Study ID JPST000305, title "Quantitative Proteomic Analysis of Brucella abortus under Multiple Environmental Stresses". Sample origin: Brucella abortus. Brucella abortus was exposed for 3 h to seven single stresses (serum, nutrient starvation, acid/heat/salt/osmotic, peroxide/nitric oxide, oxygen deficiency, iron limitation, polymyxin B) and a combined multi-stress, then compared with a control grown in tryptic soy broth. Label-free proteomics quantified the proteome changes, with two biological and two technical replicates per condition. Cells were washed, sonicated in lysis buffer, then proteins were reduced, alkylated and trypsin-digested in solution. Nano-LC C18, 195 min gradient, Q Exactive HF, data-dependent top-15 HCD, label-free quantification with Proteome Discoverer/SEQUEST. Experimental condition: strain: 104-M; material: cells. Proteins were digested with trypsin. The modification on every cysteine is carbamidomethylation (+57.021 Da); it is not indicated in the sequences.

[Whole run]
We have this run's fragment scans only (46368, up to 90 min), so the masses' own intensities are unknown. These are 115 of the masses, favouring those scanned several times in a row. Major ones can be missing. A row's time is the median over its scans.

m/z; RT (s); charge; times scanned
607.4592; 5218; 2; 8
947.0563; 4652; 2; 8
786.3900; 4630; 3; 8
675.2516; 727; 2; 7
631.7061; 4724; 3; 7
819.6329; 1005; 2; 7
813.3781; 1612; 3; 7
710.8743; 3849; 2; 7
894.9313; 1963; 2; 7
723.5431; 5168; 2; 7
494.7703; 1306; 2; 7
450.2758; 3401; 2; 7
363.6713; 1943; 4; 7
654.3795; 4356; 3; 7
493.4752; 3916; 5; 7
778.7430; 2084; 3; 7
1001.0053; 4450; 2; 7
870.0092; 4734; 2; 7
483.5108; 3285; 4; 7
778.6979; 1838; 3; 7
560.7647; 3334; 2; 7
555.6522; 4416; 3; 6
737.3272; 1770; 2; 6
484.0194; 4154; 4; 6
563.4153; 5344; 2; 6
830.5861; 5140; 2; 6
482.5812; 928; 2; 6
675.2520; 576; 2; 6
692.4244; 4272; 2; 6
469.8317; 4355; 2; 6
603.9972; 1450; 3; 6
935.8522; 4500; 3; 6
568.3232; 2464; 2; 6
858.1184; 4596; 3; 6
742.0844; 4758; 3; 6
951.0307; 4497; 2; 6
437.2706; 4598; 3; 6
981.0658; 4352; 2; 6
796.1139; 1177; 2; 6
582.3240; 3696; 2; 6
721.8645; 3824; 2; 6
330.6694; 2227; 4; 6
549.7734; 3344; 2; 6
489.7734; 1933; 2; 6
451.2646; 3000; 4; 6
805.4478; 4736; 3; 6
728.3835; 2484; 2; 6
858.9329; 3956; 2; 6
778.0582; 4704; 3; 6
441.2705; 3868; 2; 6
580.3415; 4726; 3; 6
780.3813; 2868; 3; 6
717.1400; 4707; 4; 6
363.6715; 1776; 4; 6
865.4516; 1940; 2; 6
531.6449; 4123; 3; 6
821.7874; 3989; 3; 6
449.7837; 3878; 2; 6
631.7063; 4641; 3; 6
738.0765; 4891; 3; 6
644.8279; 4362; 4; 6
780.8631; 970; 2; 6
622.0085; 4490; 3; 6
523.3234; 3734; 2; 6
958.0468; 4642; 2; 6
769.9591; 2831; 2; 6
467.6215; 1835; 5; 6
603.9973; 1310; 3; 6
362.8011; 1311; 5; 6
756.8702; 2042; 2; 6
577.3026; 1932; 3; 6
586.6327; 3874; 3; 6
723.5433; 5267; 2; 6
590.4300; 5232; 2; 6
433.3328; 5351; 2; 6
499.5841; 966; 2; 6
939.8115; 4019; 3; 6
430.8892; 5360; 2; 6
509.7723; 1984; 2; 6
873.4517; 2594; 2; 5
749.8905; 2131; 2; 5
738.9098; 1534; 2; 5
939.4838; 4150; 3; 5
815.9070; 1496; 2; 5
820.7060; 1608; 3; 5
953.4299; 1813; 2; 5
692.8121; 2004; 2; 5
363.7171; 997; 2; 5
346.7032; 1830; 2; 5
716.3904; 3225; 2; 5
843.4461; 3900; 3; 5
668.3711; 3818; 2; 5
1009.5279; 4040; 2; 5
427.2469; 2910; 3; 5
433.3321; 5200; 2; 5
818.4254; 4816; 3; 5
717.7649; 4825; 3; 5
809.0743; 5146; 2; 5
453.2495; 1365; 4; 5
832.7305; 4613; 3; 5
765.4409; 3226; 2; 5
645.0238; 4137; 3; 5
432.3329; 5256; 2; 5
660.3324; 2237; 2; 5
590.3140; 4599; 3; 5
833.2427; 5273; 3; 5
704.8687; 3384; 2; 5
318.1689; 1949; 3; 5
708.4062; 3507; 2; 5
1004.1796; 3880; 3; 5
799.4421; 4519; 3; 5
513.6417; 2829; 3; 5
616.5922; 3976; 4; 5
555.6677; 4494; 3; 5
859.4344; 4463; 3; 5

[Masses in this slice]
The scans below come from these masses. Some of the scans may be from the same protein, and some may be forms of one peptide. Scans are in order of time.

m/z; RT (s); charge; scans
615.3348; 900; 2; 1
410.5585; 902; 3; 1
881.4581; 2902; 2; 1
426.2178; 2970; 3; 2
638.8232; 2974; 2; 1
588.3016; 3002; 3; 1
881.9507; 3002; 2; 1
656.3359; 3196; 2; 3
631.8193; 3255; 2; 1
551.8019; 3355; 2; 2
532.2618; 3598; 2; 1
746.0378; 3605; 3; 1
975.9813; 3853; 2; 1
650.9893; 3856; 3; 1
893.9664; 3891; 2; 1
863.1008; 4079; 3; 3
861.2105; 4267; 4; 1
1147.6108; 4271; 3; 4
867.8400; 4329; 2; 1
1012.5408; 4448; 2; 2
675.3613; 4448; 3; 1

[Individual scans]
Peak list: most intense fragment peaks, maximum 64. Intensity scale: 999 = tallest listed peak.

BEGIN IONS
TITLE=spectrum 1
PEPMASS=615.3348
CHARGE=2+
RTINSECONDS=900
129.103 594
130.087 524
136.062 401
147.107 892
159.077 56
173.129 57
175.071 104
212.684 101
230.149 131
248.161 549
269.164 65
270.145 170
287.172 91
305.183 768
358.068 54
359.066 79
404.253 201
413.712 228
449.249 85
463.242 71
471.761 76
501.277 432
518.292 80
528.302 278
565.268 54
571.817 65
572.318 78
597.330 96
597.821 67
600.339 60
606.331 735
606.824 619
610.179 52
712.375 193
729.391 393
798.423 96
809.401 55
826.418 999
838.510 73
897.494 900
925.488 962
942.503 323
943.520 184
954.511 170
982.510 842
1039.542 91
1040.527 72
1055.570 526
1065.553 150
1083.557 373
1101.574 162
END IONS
Fragment matches:
248.161,y2
305.183,y3
404.253,y4
518.292,y5
729.391,y7
942.503,y9
471.761,y9++
528.302,y10++
571.817,y11++
175.071,b2
501.277,b5
712.375,b7
826.418,b8
413.712,b8++
925.488,b9
463.242,b9++
982.510,b10
1083.557,b11
129.103,y1-H2O
130.087,y1-NH3
230.149,y2-H2O
287.172,y3-H2O
270.145,b3-H2O
809.401,b8-NH3
1065.553,b11-H2O
798.423,a8
897.494,a9
954.511,a10
606.331,precursor-H2O++
606.824,precursor-NH3++
159.077,internal GT
572.318,y11++ M+1
Sequence: SSIGRPNNVGTK
Reliability: 0.99
Source protein: NADH-quinone oxidoreductase subunit F (nuoF, Q57DU6)

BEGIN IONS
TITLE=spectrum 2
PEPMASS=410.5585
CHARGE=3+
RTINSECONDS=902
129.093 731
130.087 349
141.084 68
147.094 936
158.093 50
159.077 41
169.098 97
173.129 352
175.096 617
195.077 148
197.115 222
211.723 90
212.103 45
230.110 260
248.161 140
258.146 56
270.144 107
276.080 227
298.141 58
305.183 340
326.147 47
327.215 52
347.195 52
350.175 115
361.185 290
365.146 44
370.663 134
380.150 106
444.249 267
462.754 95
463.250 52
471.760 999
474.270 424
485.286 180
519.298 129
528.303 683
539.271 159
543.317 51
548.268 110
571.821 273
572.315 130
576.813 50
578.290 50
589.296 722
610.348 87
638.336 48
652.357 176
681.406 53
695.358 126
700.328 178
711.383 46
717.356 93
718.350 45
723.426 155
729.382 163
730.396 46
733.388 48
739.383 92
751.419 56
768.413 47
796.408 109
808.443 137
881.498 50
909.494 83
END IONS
The same neutral mass as scan 1, at another charge and at about the same time. The peaks in common include that scan's b9++, y2, y3, y9++, y10++ and y11++.
Fragment matches:
248.161,y2
305.183,y3
471.760,y9++
528.303,y10++
571.821,y11++
463.250,b9++
130.087,y1-NH3
711.383,y7-H2O
462.754,y9-H2O++
519.298,y10-H2O++
270.144,b3-H2O
258.146,internal SIG
326.147,internal PNN
327.215,internal IGR
Sequence: SSIGRPNNVGTK
Reliability: 0.99
Source protein: NADH-quinone oxidoreductase subunit F (nuoF, Q57DU6)

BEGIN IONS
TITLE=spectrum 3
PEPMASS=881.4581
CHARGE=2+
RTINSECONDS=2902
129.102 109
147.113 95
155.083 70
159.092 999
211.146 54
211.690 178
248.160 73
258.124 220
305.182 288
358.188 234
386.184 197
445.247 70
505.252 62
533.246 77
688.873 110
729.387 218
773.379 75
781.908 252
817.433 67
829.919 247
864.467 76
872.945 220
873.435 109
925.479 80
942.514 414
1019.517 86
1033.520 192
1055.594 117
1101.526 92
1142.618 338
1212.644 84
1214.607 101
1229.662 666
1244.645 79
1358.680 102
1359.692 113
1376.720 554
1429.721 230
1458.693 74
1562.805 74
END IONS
Compared with scan 1, the neutral mass is about 532.25 Da heavier. Shared peaks include scan 1's y2, y3, y7 and y9. Shifted by that mass: scan 1's b5 to 1033.520 (b10 here), b8 to 1358.680 (b13 here).
Fragment matches:
147.113,y1
248.160,y2
305.182,y3
729.387,y7
942.514,y9
1055.594,y10
1142.618,y11
1229.662,y12
1376.720,y13
688.873,y13++
1562.805,y14
781.908,y14++
817.433,y15++
386.184,b4
533.246,b5
1033.520,b10
1358.680,b13
129.102,y1-H2O
925.479,y9-NH3
1212.644,y12-NH3
1359.692,y13-NH3
358.188,a4
505.252,a5
872.945,precursor-NH3++
258.124,internal AW
159.092,imm. W
Sequence: GAAWFSSIGRPNNVGTK
Reliability: 0.99
Source protein: NADH-quinone oxidoreductase subunit F (nuoF, Q57DU6)

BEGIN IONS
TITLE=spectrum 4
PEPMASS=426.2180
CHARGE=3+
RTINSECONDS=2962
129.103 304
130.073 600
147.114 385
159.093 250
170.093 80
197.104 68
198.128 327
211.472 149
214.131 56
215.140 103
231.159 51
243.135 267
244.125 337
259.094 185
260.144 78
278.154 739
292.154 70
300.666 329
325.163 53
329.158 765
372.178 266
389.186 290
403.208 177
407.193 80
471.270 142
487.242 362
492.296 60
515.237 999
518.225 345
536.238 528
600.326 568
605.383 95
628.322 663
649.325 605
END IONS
Fragment matches:
147.114,y1
278.154,y2
407.193,y3
536.238,y4
649.325,y5
325.163,y5++
214.131,b2
329.158,b3
515.237,b4
628.322,b5
129.103,y1-H2O
260.144,y2-H2O
389.186,y3-H2O
518.225,y4-H2O
197.104,b2-NH3
487.242,a4
600.326,a5
215.140,internal IE-CO
243.135,internal IE
259.094,internal EE
372.178,internal IEE
159.093,imm. W
Sequence: GRDWIIEEMK
Reliability: 0.99
Source protein: NADH-quinone oxidoreductase subunit F (nuoF, Q57DU6)

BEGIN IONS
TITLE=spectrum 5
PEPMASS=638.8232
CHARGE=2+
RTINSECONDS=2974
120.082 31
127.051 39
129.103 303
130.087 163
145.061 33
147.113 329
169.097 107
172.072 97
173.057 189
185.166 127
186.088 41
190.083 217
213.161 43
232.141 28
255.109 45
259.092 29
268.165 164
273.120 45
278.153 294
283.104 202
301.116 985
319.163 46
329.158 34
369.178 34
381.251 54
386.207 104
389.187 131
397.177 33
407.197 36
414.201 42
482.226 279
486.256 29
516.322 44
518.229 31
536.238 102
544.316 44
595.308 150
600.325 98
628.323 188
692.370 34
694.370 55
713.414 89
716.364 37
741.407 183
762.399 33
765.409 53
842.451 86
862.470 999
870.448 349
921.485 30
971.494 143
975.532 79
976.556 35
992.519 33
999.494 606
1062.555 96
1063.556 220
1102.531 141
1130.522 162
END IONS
Same neutral mass as scan 4, in a different charge state and at about the same time. The peaks in common include that scan's b3, b5, y1, y2, y3 and y4.
Fragment matches:
147.113,y1
278.153,y2
407.197,y3
536.238,y4
762.399,y6
329.158,b3
628.323,b5
741.407,b6
870.448,b7
999.494,b8
1130.522,b9
129.103,y1-H2O
130.087,y1-NH3
389.187,y3-H2O
518.229,y4-H2O
600.325,a5
713.414,a6
842.451,a7
971.494,a8
1102.531,a9
Sequence: GRDWIIEEMK
Reliability: 0.99
Source protein: NADH-quinone oxidoreductase subunit F (nuoF, Q57DU6)

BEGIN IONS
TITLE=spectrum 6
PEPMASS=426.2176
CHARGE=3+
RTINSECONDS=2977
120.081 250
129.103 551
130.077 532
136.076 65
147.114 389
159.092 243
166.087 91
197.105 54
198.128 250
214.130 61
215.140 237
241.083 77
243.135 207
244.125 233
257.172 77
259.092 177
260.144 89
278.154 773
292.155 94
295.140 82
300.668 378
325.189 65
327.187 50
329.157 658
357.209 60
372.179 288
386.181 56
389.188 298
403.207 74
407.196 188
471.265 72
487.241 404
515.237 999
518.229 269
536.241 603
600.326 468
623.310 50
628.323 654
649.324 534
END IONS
Same neutral mass as scan 5, at another charge and at about the same time. The peaks in common include scan 5's b3, b5, y1, y2, y3 and y4.
Fragment matches:
147.114,y1
278.154,y2
407.196,y3
536.241,y4
649.324,y5
214.130,b2
329.157,b3
515.237,b4
628.323,b5
129.103,y1-H2O
260.144,y2-H2O
389.188,y3-H2O
518.229,y4-H2O
197.105,b2-NH3
487.241,a4
600.326,a5
215.140,internal IE-CO
241.083,internal EE-H2O
243.135,internal IE
259.092,internal EE
372.179,internal IEE
159.092,imm. W
Sequence: GRDWIIEEMK
Reliability: 0.99
Source protein: NADH-quinone oxidoreductase subunit F (nuoF, Q57DU6)

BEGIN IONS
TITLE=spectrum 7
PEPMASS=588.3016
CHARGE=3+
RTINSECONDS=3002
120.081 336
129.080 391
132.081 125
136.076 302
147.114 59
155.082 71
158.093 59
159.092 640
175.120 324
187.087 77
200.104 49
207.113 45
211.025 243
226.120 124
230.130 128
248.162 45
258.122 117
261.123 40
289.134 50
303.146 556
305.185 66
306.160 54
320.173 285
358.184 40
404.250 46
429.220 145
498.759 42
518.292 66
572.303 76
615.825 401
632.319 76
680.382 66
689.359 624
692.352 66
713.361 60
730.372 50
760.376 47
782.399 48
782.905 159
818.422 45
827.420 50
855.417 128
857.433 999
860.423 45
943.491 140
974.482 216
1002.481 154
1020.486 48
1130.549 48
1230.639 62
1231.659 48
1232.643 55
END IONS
Compared with scan 3, this peptide measures about 0.98 Da heavier. Recurring here: that scan's y1, y2 and y3. Moved by the same mass, divided by the ion's charge: that scan's y7 to 730.372, y9 to 943.491, y12 to 1230.639, y13++ to 689.359, y14++ to 782.399.
Fragment matches:
147.114,y1
248.162,y2
305.185,y3
404.250,y4
518.292,y5
730.372,y7
943.491,y9
572.303,y11++
1230.639,y12
615.825,y12++
689.359,y13++
782.399,y14++
200.104,b3
120.081,imm. F
159.092,imm. W
Sequence: GAAWFSSIGRPN[+0.9840]NVGTK
Reliability: 0.85
Also possible: GAAWFSSIGRPNN[+0.9840]VGTK [0.10]
Source protein: NADH-quinone oxidoreductase subunit F (nuoF, Q57DU6)

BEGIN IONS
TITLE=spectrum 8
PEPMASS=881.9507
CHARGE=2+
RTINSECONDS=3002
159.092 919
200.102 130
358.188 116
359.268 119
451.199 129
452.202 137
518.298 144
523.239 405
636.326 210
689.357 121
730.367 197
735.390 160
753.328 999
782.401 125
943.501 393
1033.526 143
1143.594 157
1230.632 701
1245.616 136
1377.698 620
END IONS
Same neutral mass as scan 7, at another charge and at about the same time. The peaks in common include scan 7's b3, y5, y7, y9, y12, y13++ and y14++.
Fragment matches:
518.298,y5
730.367,y7
943.501,y9
1143.594,y11
1230.632,y12
1377.698,y13
689.357,y13++
782.401,y14++
200.102,b3
1033.526,b10
1245.616,b12
159.092,imm. W
Sequence: GAAWFSSIGRPN[+0.9840]NVGTK
Reliability: 0.90
Source protein: NADH-quinone oxidoreductase subunit F (nuoF, Q57DU6)

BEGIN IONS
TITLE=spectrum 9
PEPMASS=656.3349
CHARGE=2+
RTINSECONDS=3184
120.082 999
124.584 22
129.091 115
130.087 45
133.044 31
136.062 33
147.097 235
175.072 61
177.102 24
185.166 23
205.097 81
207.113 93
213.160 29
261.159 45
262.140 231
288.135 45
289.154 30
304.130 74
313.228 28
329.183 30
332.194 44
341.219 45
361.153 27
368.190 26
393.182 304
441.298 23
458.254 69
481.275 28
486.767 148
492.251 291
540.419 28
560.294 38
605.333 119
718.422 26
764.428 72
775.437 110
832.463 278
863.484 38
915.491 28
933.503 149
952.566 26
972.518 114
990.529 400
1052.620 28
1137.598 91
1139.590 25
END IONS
Fragment matches:
262.140,y2
393.182,y3
492.251,y4
605.333,y5
718.422,y6
775.437,y7
832.463,y8
933.503,y9
990.529,y10
1137.598,y11
175.072,b2
130.087,y1-NH3
915.491,y9-H2O
458.254,y9-H2O++
972.518,y10-H2O
486.767,y10-H2O++
560.294,y11-H2O++
304.130,b3-H2O
361.153,b4-H2O
177.102,internal FG-CO
185.166,internal IV-CO
205.097,internal FG
213.160,internal IV
329.183,internal TGGL
341.219,internal GGLI
120.082,imm. F
Sequence: SSFGTGGLIVMDK
Reliability: 0.99
Source protein: NADH-quinone oxidoreductase subunit F (nuoF, Q57DU6)

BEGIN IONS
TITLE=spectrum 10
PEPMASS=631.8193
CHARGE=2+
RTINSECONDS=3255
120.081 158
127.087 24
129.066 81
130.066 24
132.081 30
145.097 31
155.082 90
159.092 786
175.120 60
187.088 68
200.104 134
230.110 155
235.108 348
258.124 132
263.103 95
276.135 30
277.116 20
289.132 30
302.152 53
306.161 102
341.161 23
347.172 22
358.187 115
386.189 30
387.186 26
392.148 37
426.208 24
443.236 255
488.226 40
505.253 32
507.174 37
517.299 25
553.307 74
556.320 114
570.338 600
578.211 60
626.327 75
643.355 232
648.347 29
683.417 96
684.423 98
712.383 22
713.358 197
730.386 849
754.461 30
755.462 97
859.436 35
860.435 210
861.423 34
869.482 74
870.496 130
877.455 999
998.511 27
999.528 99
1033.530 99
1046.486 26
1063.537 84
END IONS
Against scan 3, the neutral mass is about 499.28 Da lighter. Shared peaks include that scan's b4 and b10. Moved by the same mass: scan 3's y7 to 230.110 (y2 here), y9 to 443.236 (y4 here), y10 to 556.320 (y5 here), y11 to 643.355 (y6 here), y12 to 730.386 (y7 here).
Fragment matches:
230.110,y2
443.236,y4
556.320,y5
643.355,y6
730.386,y7
877.455,y8
1063.537,y9
129.066,b2
200.104,b3
386.189,b4
1033.530,b10
426.208,y4-NH3
626.327,y6-NH3
712.383,y7-H2O
713.358,y7-NH3
859.436,y8-H2O
860.435,y8-NH3
358.187,a4
235.108,internal FS
258.124,internal AW
120.081,imm. F
159.092,imm. W
Sequence: GAAWFSSIGRPN
Reliability: 0.99
Source protein: NADH-quinone oxidoreductase subunit F (nuoF, Q57DU6)

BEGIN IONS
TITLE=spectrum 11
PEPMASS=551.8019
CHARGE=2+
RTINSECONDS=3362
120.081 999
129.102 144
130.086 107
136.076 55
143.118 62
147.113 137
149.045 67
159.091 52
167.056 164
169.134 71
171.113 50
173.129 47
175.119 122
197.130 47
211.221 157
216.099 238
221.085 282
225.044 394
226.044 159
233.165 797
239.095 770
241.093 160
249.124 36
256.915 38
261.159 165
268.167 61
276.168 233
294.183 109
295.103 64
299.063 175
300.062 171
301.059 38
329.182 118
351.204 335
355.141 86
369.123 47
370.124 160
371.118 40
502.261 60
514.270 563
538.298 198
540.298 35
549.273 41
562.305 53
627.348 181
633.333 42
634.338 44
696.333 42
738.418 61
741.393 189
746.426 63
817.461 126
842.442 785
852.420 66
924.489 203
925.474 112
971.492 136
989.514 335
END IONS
Fragment matches:
147.113,y1
294.183,y2
351.204,y3
514.270,y4
627.348,y5
741.393,y6
842.442,y7
989.514,y8
261.159,b2
129.102,y1-H2O
130.086,y1-NH3
249.124,y4-NH3++
971.492,y8-H2O
233.165,a2
216.099,internal TN
329.182,internal TNI
120.081,imm. F
136.076,imm. Y
Sequence: IFTNIYGFK
Reliability: 0.99
Source protein: NADH-quinone oxidoreductase subunit F (nuoF, Q57DU6)

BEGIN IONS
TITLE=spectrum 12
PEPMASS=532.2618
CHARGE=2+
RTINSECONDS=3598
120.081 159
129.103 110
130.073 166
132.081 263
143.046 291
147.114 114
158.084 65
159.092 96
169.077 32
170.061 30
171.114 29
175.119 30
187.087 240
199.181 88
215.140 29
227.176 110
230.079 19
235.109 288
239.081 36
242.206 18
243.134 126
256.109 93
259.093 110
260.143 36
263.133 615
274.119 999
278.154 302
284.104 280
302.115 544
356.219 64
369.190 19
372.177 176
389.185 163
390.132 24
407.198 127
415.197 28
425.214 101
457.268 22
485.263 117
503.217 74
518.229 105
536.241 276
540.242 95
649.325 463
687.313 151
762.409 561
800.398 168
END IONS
Relative to scan 6, this peptide measures about 213.12 Da lighter. The peaks in common include that scan's y1, y2, y3, y4 and y5. Moved by the same mass: that scan's b4 to 302.115 (b2 here), b5 to 415.197 (b3 here).
Fragment matches:
147.114,y1
278.154,y2
407.198,y3
536.241,y4
649.325,y5
762.409,y6
302.115,b2
415.197,b3
129.103,y1-H2O
260.143,y2-H2O
389.185,y3-H2O
518.229,y4-H2O
284.104,b2-H2O
274.119,a2
199.181,internal II-CO
215.140,internal IE-CO
227.176,internal II
243.134,internal IE
259.093,internal EE
356.219,internal IIE
372.177,internal IEE
390.132,internal EEM
485.263,internal IIEE
503.217,internal IEEM
159.092,imm. W
Sequence: DWIIEEMK
Reliability: 0.99
Source protein: NADH-quinone oxidoreductase subunit F (nuoF, Q57DU6)

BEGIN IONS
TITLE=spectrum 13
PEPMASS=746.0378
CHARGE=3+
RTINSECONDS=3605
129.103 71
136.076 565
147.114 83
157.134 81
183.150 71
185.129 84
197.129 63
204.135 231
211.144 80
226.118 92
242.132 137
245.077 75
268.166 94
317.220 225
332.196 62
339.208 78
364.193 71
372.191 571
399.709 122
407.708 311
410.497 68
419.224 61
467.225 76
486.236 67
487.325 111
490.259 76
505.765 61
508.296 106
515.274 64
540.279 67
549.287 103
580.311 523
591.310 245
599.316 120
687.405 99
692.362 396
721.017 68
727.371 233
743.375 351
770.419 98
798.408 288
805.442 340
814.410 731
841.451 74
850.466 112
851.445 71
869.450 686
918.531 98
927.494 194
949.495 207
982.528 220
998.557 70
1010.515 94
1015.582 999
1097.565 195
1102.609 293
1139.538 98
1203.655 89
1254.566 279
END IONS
Fragment matches:
147.114,y1
204.135,y2
317.220,y3
487.325,y5
687.405,y7
850.466,y8
1010.515,y9
1139.538,y10
1254.566,y11
486.236,b4
599.316,b5
727.371,b6
364.193,b6++
798.408,b7
399.709,b7++
869.450,b8
982.528,b9
1097.565,b10
549.287,b10++
129.103,y1-H2O
851.445,b8-H2O
540.279,b10-H2O++
770.419,a7
841.451,a8
136.076,imm. Y
Sequence: EREALQAAIDECYEAGLLGK
Reliability: 0.99
Source protein: NADH-quinone oxidoreductase subunit F (nuoF, Q57DU6)

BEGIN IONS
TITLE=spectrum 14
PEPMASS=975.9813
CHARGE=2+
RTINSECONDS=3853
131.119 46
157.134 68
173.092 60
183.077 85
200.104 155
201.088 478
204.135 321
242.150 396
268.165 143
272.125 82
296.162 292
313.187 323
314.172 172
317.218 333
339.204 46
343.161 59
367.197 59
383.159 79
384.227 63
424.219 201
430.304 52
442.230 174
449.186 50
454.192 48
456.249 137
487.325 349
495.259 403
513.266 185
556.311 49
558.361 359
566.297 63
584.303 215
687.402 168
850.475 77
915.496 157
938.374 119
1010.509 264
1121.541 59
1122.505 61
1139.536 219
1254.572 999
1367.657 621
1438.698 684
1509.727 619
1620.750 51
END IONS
Relative to scan 13, the neutral mass is about 285.14 Da lighter. Recurring here: scan 13's y2, y3, y5, y7, y8, y9, y10 and y11. Moved by the same mass: scan 13's b4 to 201.088 (b2 here), b5 to 314.172 (b3 here), b6 to 442.230 (b4 here), b7 to 513.266 (b5 here), b8 to 584.303 (b6 here).
Fragment matches:
204.135,y2
317.218,y3
430.304,y4
487.325,y5
558.361,y6
687.402,y7
850.475,y8
1010.509,y9
1139.536,y10
1254.572,y11
1367.657,y12
1438.698,y13
1509.727,y14
201.088,b2
314.172,b3
442.230,b4
513.266,b5
584.303,b6
1121.541,y10-H2O
1122.505,y10-NH3
1620.750,y15-NH3
183.077,b2-H2O
296.162,b3-H2O
424.219,b4-H2O
495.259,b5-H2O
566.297,b6-H2O
173.092,a2
556.311,a6
200.104,internal QA
242.150,internal LQ
313.187,internal ALQ
384.227,internal ALQA
Sequence: EALQAAIDECYEAGLLGK
Reliability: 0.99
Source protein: NADH-quinone oxidoreductase subunit F (nuoF, Q57DU6)

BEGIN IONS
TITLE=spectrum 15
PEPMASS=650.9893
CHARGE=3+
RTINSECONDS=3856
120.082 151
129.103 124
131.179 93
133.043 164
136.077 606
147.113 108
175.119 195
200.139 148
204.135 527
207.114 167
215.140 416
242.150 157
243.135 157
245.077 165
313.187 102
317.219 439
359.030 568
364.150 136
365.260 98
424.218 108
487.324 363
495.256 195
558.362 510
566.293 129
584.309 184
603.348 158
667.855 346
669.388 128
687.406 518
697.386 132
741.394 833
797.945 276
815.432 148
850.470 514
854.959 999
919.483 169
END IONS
The same neutral mass as scan 14, at another charge and at about the same time. The peaks in common include that scan's b6, y2, y3, y5, y6, y7 and y8.
Fragment matches:
147.113,y1
204.135,y2
317.219,y3
487.324,y5
558.362,y6
687.406,y7
850.470,y8
584.309,b6
697.386,b7
129.103,y1-H2O
669.388,y7-H2O
424.218,b4-H2O
495.256,b5-H2O
566.293,b6-H2O
242.150,internal LQ
245.077,internal DE
313.187,internal ALQ
364.150,internal YEA
133.043,imm. C(cam)
136.077,imm. Y
Sequence: EALQAAIDECYEAGLLGK
Reliability: 0.99
Source protein: NADH-quinone oxidoreductase subunit F (nuoF, Q57DU6)

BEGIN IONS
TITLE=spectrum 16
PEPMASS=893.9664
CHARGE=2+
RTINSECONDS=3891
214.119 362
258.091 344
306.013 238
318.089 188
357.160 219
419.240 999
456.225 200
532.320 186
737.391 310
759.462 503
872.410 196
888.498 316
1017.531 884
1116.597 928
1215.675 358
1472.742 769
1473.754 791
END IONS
Fragment matches:
419.240,y3
532.320,y4
759.462,y7
888.498,y8
1017.531,y9
1116.597,y10
1215.675,y11
1472.742,y13
214.119,b2
258.091,internal PC
357.160,internal PCV
456.225,internal PCVV
1473.754,y13 M+1
Sequence: VNTPCVVEEGLGIPFR
Reliability: 0.99
Source protein: NADH-quinone oxidoreductase subunit F (nuoF, Q57DU6)

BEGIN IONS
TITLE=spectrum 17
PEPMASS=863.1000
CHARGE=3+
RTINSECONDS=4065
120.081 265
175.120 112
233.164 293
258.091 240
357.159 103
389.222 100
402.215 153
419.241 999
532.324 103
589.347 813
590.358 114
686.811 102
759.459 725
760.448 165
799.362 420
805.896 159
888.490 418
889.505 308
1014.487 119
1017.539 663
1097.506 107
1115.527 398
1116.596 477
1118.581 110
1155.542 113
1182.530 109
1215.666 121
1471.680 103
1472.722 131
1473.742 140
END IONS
Against scan 16, the neutral mass is about 800.36 Da heavier. The peaks in common include that scan's y3, y4, y7, y8, y9, y10 and y11. Shifted by that mass: scan 16's b2 to 1014.487 (b9 here).
Fragment matches:
175.120,y1
419.241,y3
532.324,y4
589.347,y5
759.459,y7
888.490,y8
1017.539,y9
1116.596,y10
1215.666,y11
389.222,b3
1014.487,b9
1115.527,b10
686.811,b12++
1471.680,b13
402.215,y3-NH3
1155.542,y21-NH3++
1097.506,b10-H2O
233.164,a2
258.091,internal PC
357.159,internal PCV
120.081,imm. F
Sequence: LFQMSGHVNTPCVVEEGLGIPFR
Reliability: 0.99
Source protein: NADH-quinone oxidoreductase subunit F (nuoF, Q57DU6)

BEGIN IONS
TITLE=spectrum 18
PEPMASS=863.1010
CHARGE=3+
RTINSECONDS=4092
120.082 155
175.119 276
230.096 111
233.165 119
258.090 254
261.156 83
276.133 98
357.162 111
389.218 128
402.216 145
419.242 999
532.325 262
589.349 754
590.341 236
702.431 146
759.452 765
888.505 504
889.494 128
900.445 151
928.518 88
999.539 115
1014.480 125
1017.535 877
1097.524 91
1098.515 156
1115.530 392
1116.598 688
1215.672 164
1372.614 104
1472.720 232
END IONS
The same precursor as scan 17 and at about the same time. Shared peaks include that scan's y3, y4, y5, y7, y8, y9, y10 and y11.
Fragment matches:
175.119,y1
419.242,y3
532.325,y4
589.349,y5
702.431,y6
759.452,y7
888.505,y8
1017.535,y9
1116.598,y10
1215.672,y11
261.156,b2
389.218,b3
900.445,b8
1014.480,b9
1115.530,b10
1372.614,b12
402.216,y3-NH3
999.539,y9-H2O
1097.524,b10-H2O
1098.515,b10-NH3
233.165,a2
230.096,internal PC-CO
258.090,internal PC
276.133,internal FQ
357.162,internal PCV
120.082,imm. F
Sequence: LFQMSGHVNTPCVVEEGLGIPFR
Reliability: 0.99
Source protein: NADH-quinone oxidoreductase subunit F (nuoF, Q57DU6)

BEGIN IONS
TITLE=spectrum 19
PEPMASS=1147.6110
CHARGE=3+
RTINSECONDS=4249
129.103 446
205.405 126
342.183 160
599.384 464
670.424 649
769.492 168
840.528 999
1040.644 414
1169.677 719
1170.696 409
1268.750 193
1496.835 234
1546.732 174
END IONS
Fragment matches:
599.384,y5
670.424,y6
769.492,y7
840.528,y8
1040.644,y10
1169.677,y11
1268.750,y12
1496.835,y14
1546.732,b14
Sequence: LKPPFPANMGLYGCPTTVNNVESIAVAPTILR
Reliability: 0.90
Source protein: NADH-quinone oxidoreductase subunit F (nuoF, Q57DU6)

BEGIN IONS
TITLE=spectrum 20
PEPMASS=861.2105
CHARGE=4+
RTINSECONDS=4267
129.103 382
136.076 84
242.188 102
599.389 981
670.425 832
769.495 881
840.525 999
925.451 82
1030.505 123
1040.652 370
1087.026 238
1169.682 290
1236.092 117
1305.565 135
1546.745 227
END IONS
Fragment matches:
599.389,y5
670.425,y6
769.495,y7
840.525,y8
1040.652,y10
1169.682,y11
242.188,b2
1546.745,b14
1087.026,b20++
1236.092,b23-NH3++
136.076,imm. Y
Sequence: LKPPFPANMGLYGCPTTVNNVESIAVAPTILR via the M+1 peak
Reliability: 0.90
Source protein: NADH-quinone oxidoreductase subunit F (nuoF, Q57DU6)

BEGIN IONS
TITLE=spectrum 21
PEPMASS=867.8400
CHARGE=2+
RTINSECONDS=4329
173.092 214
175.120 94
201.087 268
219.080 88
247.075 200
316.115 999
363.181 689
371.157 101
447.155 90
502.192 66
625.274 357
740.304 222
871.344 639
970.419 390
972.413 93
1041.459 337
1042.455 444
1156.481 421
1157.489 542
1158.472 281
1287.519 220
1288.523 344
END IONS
Fragment matches:
175.120,y1
363.181,y3
625.274,y5
740.304,y6
871.344,y7
970.419,y8
1041.459,y9
1156.481,y10
1287.519,y11
201.087,b2
316.115,b3
447.155,b4
173.092,a2
219.080,internal DM-CO
247.075,internal DM
1042.455,y9 M+1
1157.489,y10 M+1
1288.523,y11 M+1
Sequence: AEDMMDAVMDFDGMR via the M+1 peak
Reliability: 0.99
Source protein: NADH-quinone oxidoreductase subunit F (nuoF, Q57DU6)

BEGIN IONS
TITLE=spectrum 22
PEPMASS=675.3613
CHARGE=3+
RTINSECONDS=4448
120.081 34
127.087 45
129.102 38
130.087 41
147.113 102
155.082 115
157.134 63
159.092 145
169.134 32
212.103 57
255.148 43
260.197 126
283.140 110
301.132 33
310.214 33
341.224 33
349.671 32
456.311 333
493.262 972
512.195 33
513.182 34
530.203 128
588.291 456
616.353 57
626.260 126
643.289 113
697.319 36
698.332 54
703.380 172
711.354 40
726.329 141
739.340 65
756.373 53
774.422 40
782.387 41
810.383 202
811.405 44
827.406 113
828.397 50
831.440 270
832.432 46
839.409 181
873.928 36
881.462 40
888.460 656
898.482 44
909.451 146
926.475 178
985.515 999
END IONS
Fragment matches:
147.113,y1
260.197,y2
456.311,y4
616.353,y5
703.380,y6
774.422,y7
831.440,y8
888.460,y9
985.515,y10
493.262,y10++
301.132,b3
530.203,b5
643.289,b6
756.373,b7
827.406,b8
926.475,b9
129.102,y1-H2O
130.087,y1-NH3
512.195,b5-H2O
513.182,b5-NH3
626.260,b6-NH3
739.340,b7-NH3
810.383,b8-NH3
909.451,b9-NH3
898.482,a9
127.087,internal PG-CO
155.082,internal PG
212.103,internal PGG
283.140,internal PGGA
310.214,internal VIP
159.092,imm. W
Sequence: GGWDNLLAVIPGGASCPVIK
Reliability: 0.99
Source protein: NADH-quinone oxidoreductase subunit F (nuoF, Q57DU6)

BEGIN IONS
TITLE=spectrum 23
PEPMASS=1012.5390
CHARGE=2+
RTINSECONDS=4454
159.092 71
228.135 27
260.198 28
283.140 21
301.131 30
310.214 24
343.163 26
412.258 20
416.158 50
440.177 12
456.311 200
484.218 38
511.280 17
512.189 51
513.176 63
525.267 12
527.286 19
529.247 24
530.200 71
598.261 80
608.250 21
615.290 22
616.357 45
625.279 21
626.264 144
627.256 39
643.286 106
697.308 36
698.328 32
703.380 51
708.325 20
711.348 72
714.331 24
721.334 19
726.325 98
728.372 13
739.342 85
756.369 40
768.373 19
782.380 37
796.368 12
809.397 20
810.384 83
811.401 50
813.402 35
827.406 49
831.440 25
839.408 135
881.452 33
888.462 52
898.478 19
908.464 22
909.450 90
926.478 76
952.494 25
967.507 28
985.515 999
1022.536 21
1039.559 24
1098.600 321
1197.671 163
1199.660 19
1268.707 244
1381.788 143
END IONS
The same neutral mass as scan 22, at another charge and at about the same time. The peaks in common include that scan's b7, b8, b9, y2, y6, y8, y9 and y10.
Fragment matches:
260.198,y2
703.380,y6
831.440,y8
888.462,y9
985.515,y10
1098.600,y11
1197.671,y12
1268.707,y13
1381.788,y14
301.131,b3
416.158,b4
530.200,b5
643.286,b6
756.369,b7
827.406,b8
926.478,b9
1039.559,b10
967.507,y10-H2O
512.189,b5-H2O
513.176,b5-NH3
625.279,b6-H2O
626.264,b6-NH3
739.342,b7-NH3
809.397,b8-H2O
810.384,b8-NH3
908.464,b9-H2O
909.450,b9-NH3
1022.536,b10-NH3
615.290,a6
728.372,a7
898.478,a9
228.135,internal NL
283.140,internal PGGA
310.214,internal VIP
343.163,internal DNL
412.258,internal NLLA
159.092,imm. W
Sequence: GGWDNLLAVIPGGASCPVIK
Reliability: 0.99
Source protein: NADH-quinone oxidoreductase subunit F (nuoF, Q57DU6)

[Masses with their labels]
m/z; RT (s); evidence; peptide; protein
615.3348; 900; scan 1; SSIGRPNNVGTK; nuoF
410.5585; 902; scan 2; SSIGRPNNVGTK; nuoF
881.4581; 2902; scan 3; GAAWFSSIGRPNNVGTK; nuoF
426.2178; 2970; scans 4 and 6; GRDWIIEEMK; nuoF
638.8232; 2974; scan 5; GRDWIIEEMK; nuoF
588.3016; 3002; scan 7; GAAWFSSIGRPN[+0.9840]NVGTK (site uncertain); nuoF
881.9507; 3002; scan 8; GAAWFSSIGRPN[+0.9840]NVGTK; nuoF
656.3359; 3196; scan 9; SSFGTGGLIVMDK; nuoF
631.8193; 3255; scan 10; GAAWFSSIGRPN; nuoF
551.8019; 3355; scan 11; IFTNIYGFK; nuoF
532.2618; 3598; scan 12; DWIIEEMK; nuoF
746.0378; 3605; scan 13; EREALQAAIDECYEAGLLGK; nuoF
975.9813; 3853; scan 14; EALQAAIDECYEAGLLGK; nuoF
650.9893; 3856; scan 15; EALQAAIDECYEAGLLGK; nuoF
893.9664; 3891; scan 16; VNTPCVVEEGLGIPFR; nuoF
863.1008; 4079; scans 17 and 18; LFQMSGHVNTPCVVEEGLGIPFR; nuoF
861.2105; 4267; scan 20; LKPPFPANMGLYGCPTTVNNVESIAVAPTILR via the M+1 peak; nuoF
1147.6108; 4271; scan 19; LKPPFPANMGLYGCPTTVNNVESIAVAPTILR; nuoF
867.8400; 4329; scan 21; AEDMMDAVMDFDGMR via the M+1 peak; nuoF
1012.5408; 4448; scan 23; GGWDNLLAVIPGGASCPVIK; nuoF
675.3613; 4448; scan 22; GGWDNLLAVIPGGASCPVIK; nuoF

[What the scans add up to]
- Scans 1, 2, 3, 4, 5, 6, 7, 8, 9, 10, 11, 12, 13, 14, 15, 16, 17, 18, 19, 20, 21, 22 and 23: 14 peptides of NADH-quinone oxidoreductase subunit F (nuoF, Q57DU6). These scans cover residues 8-16, 39-48, 132-151, 191-222, 224-263, 275-309 and 313-325 of its 435 residues.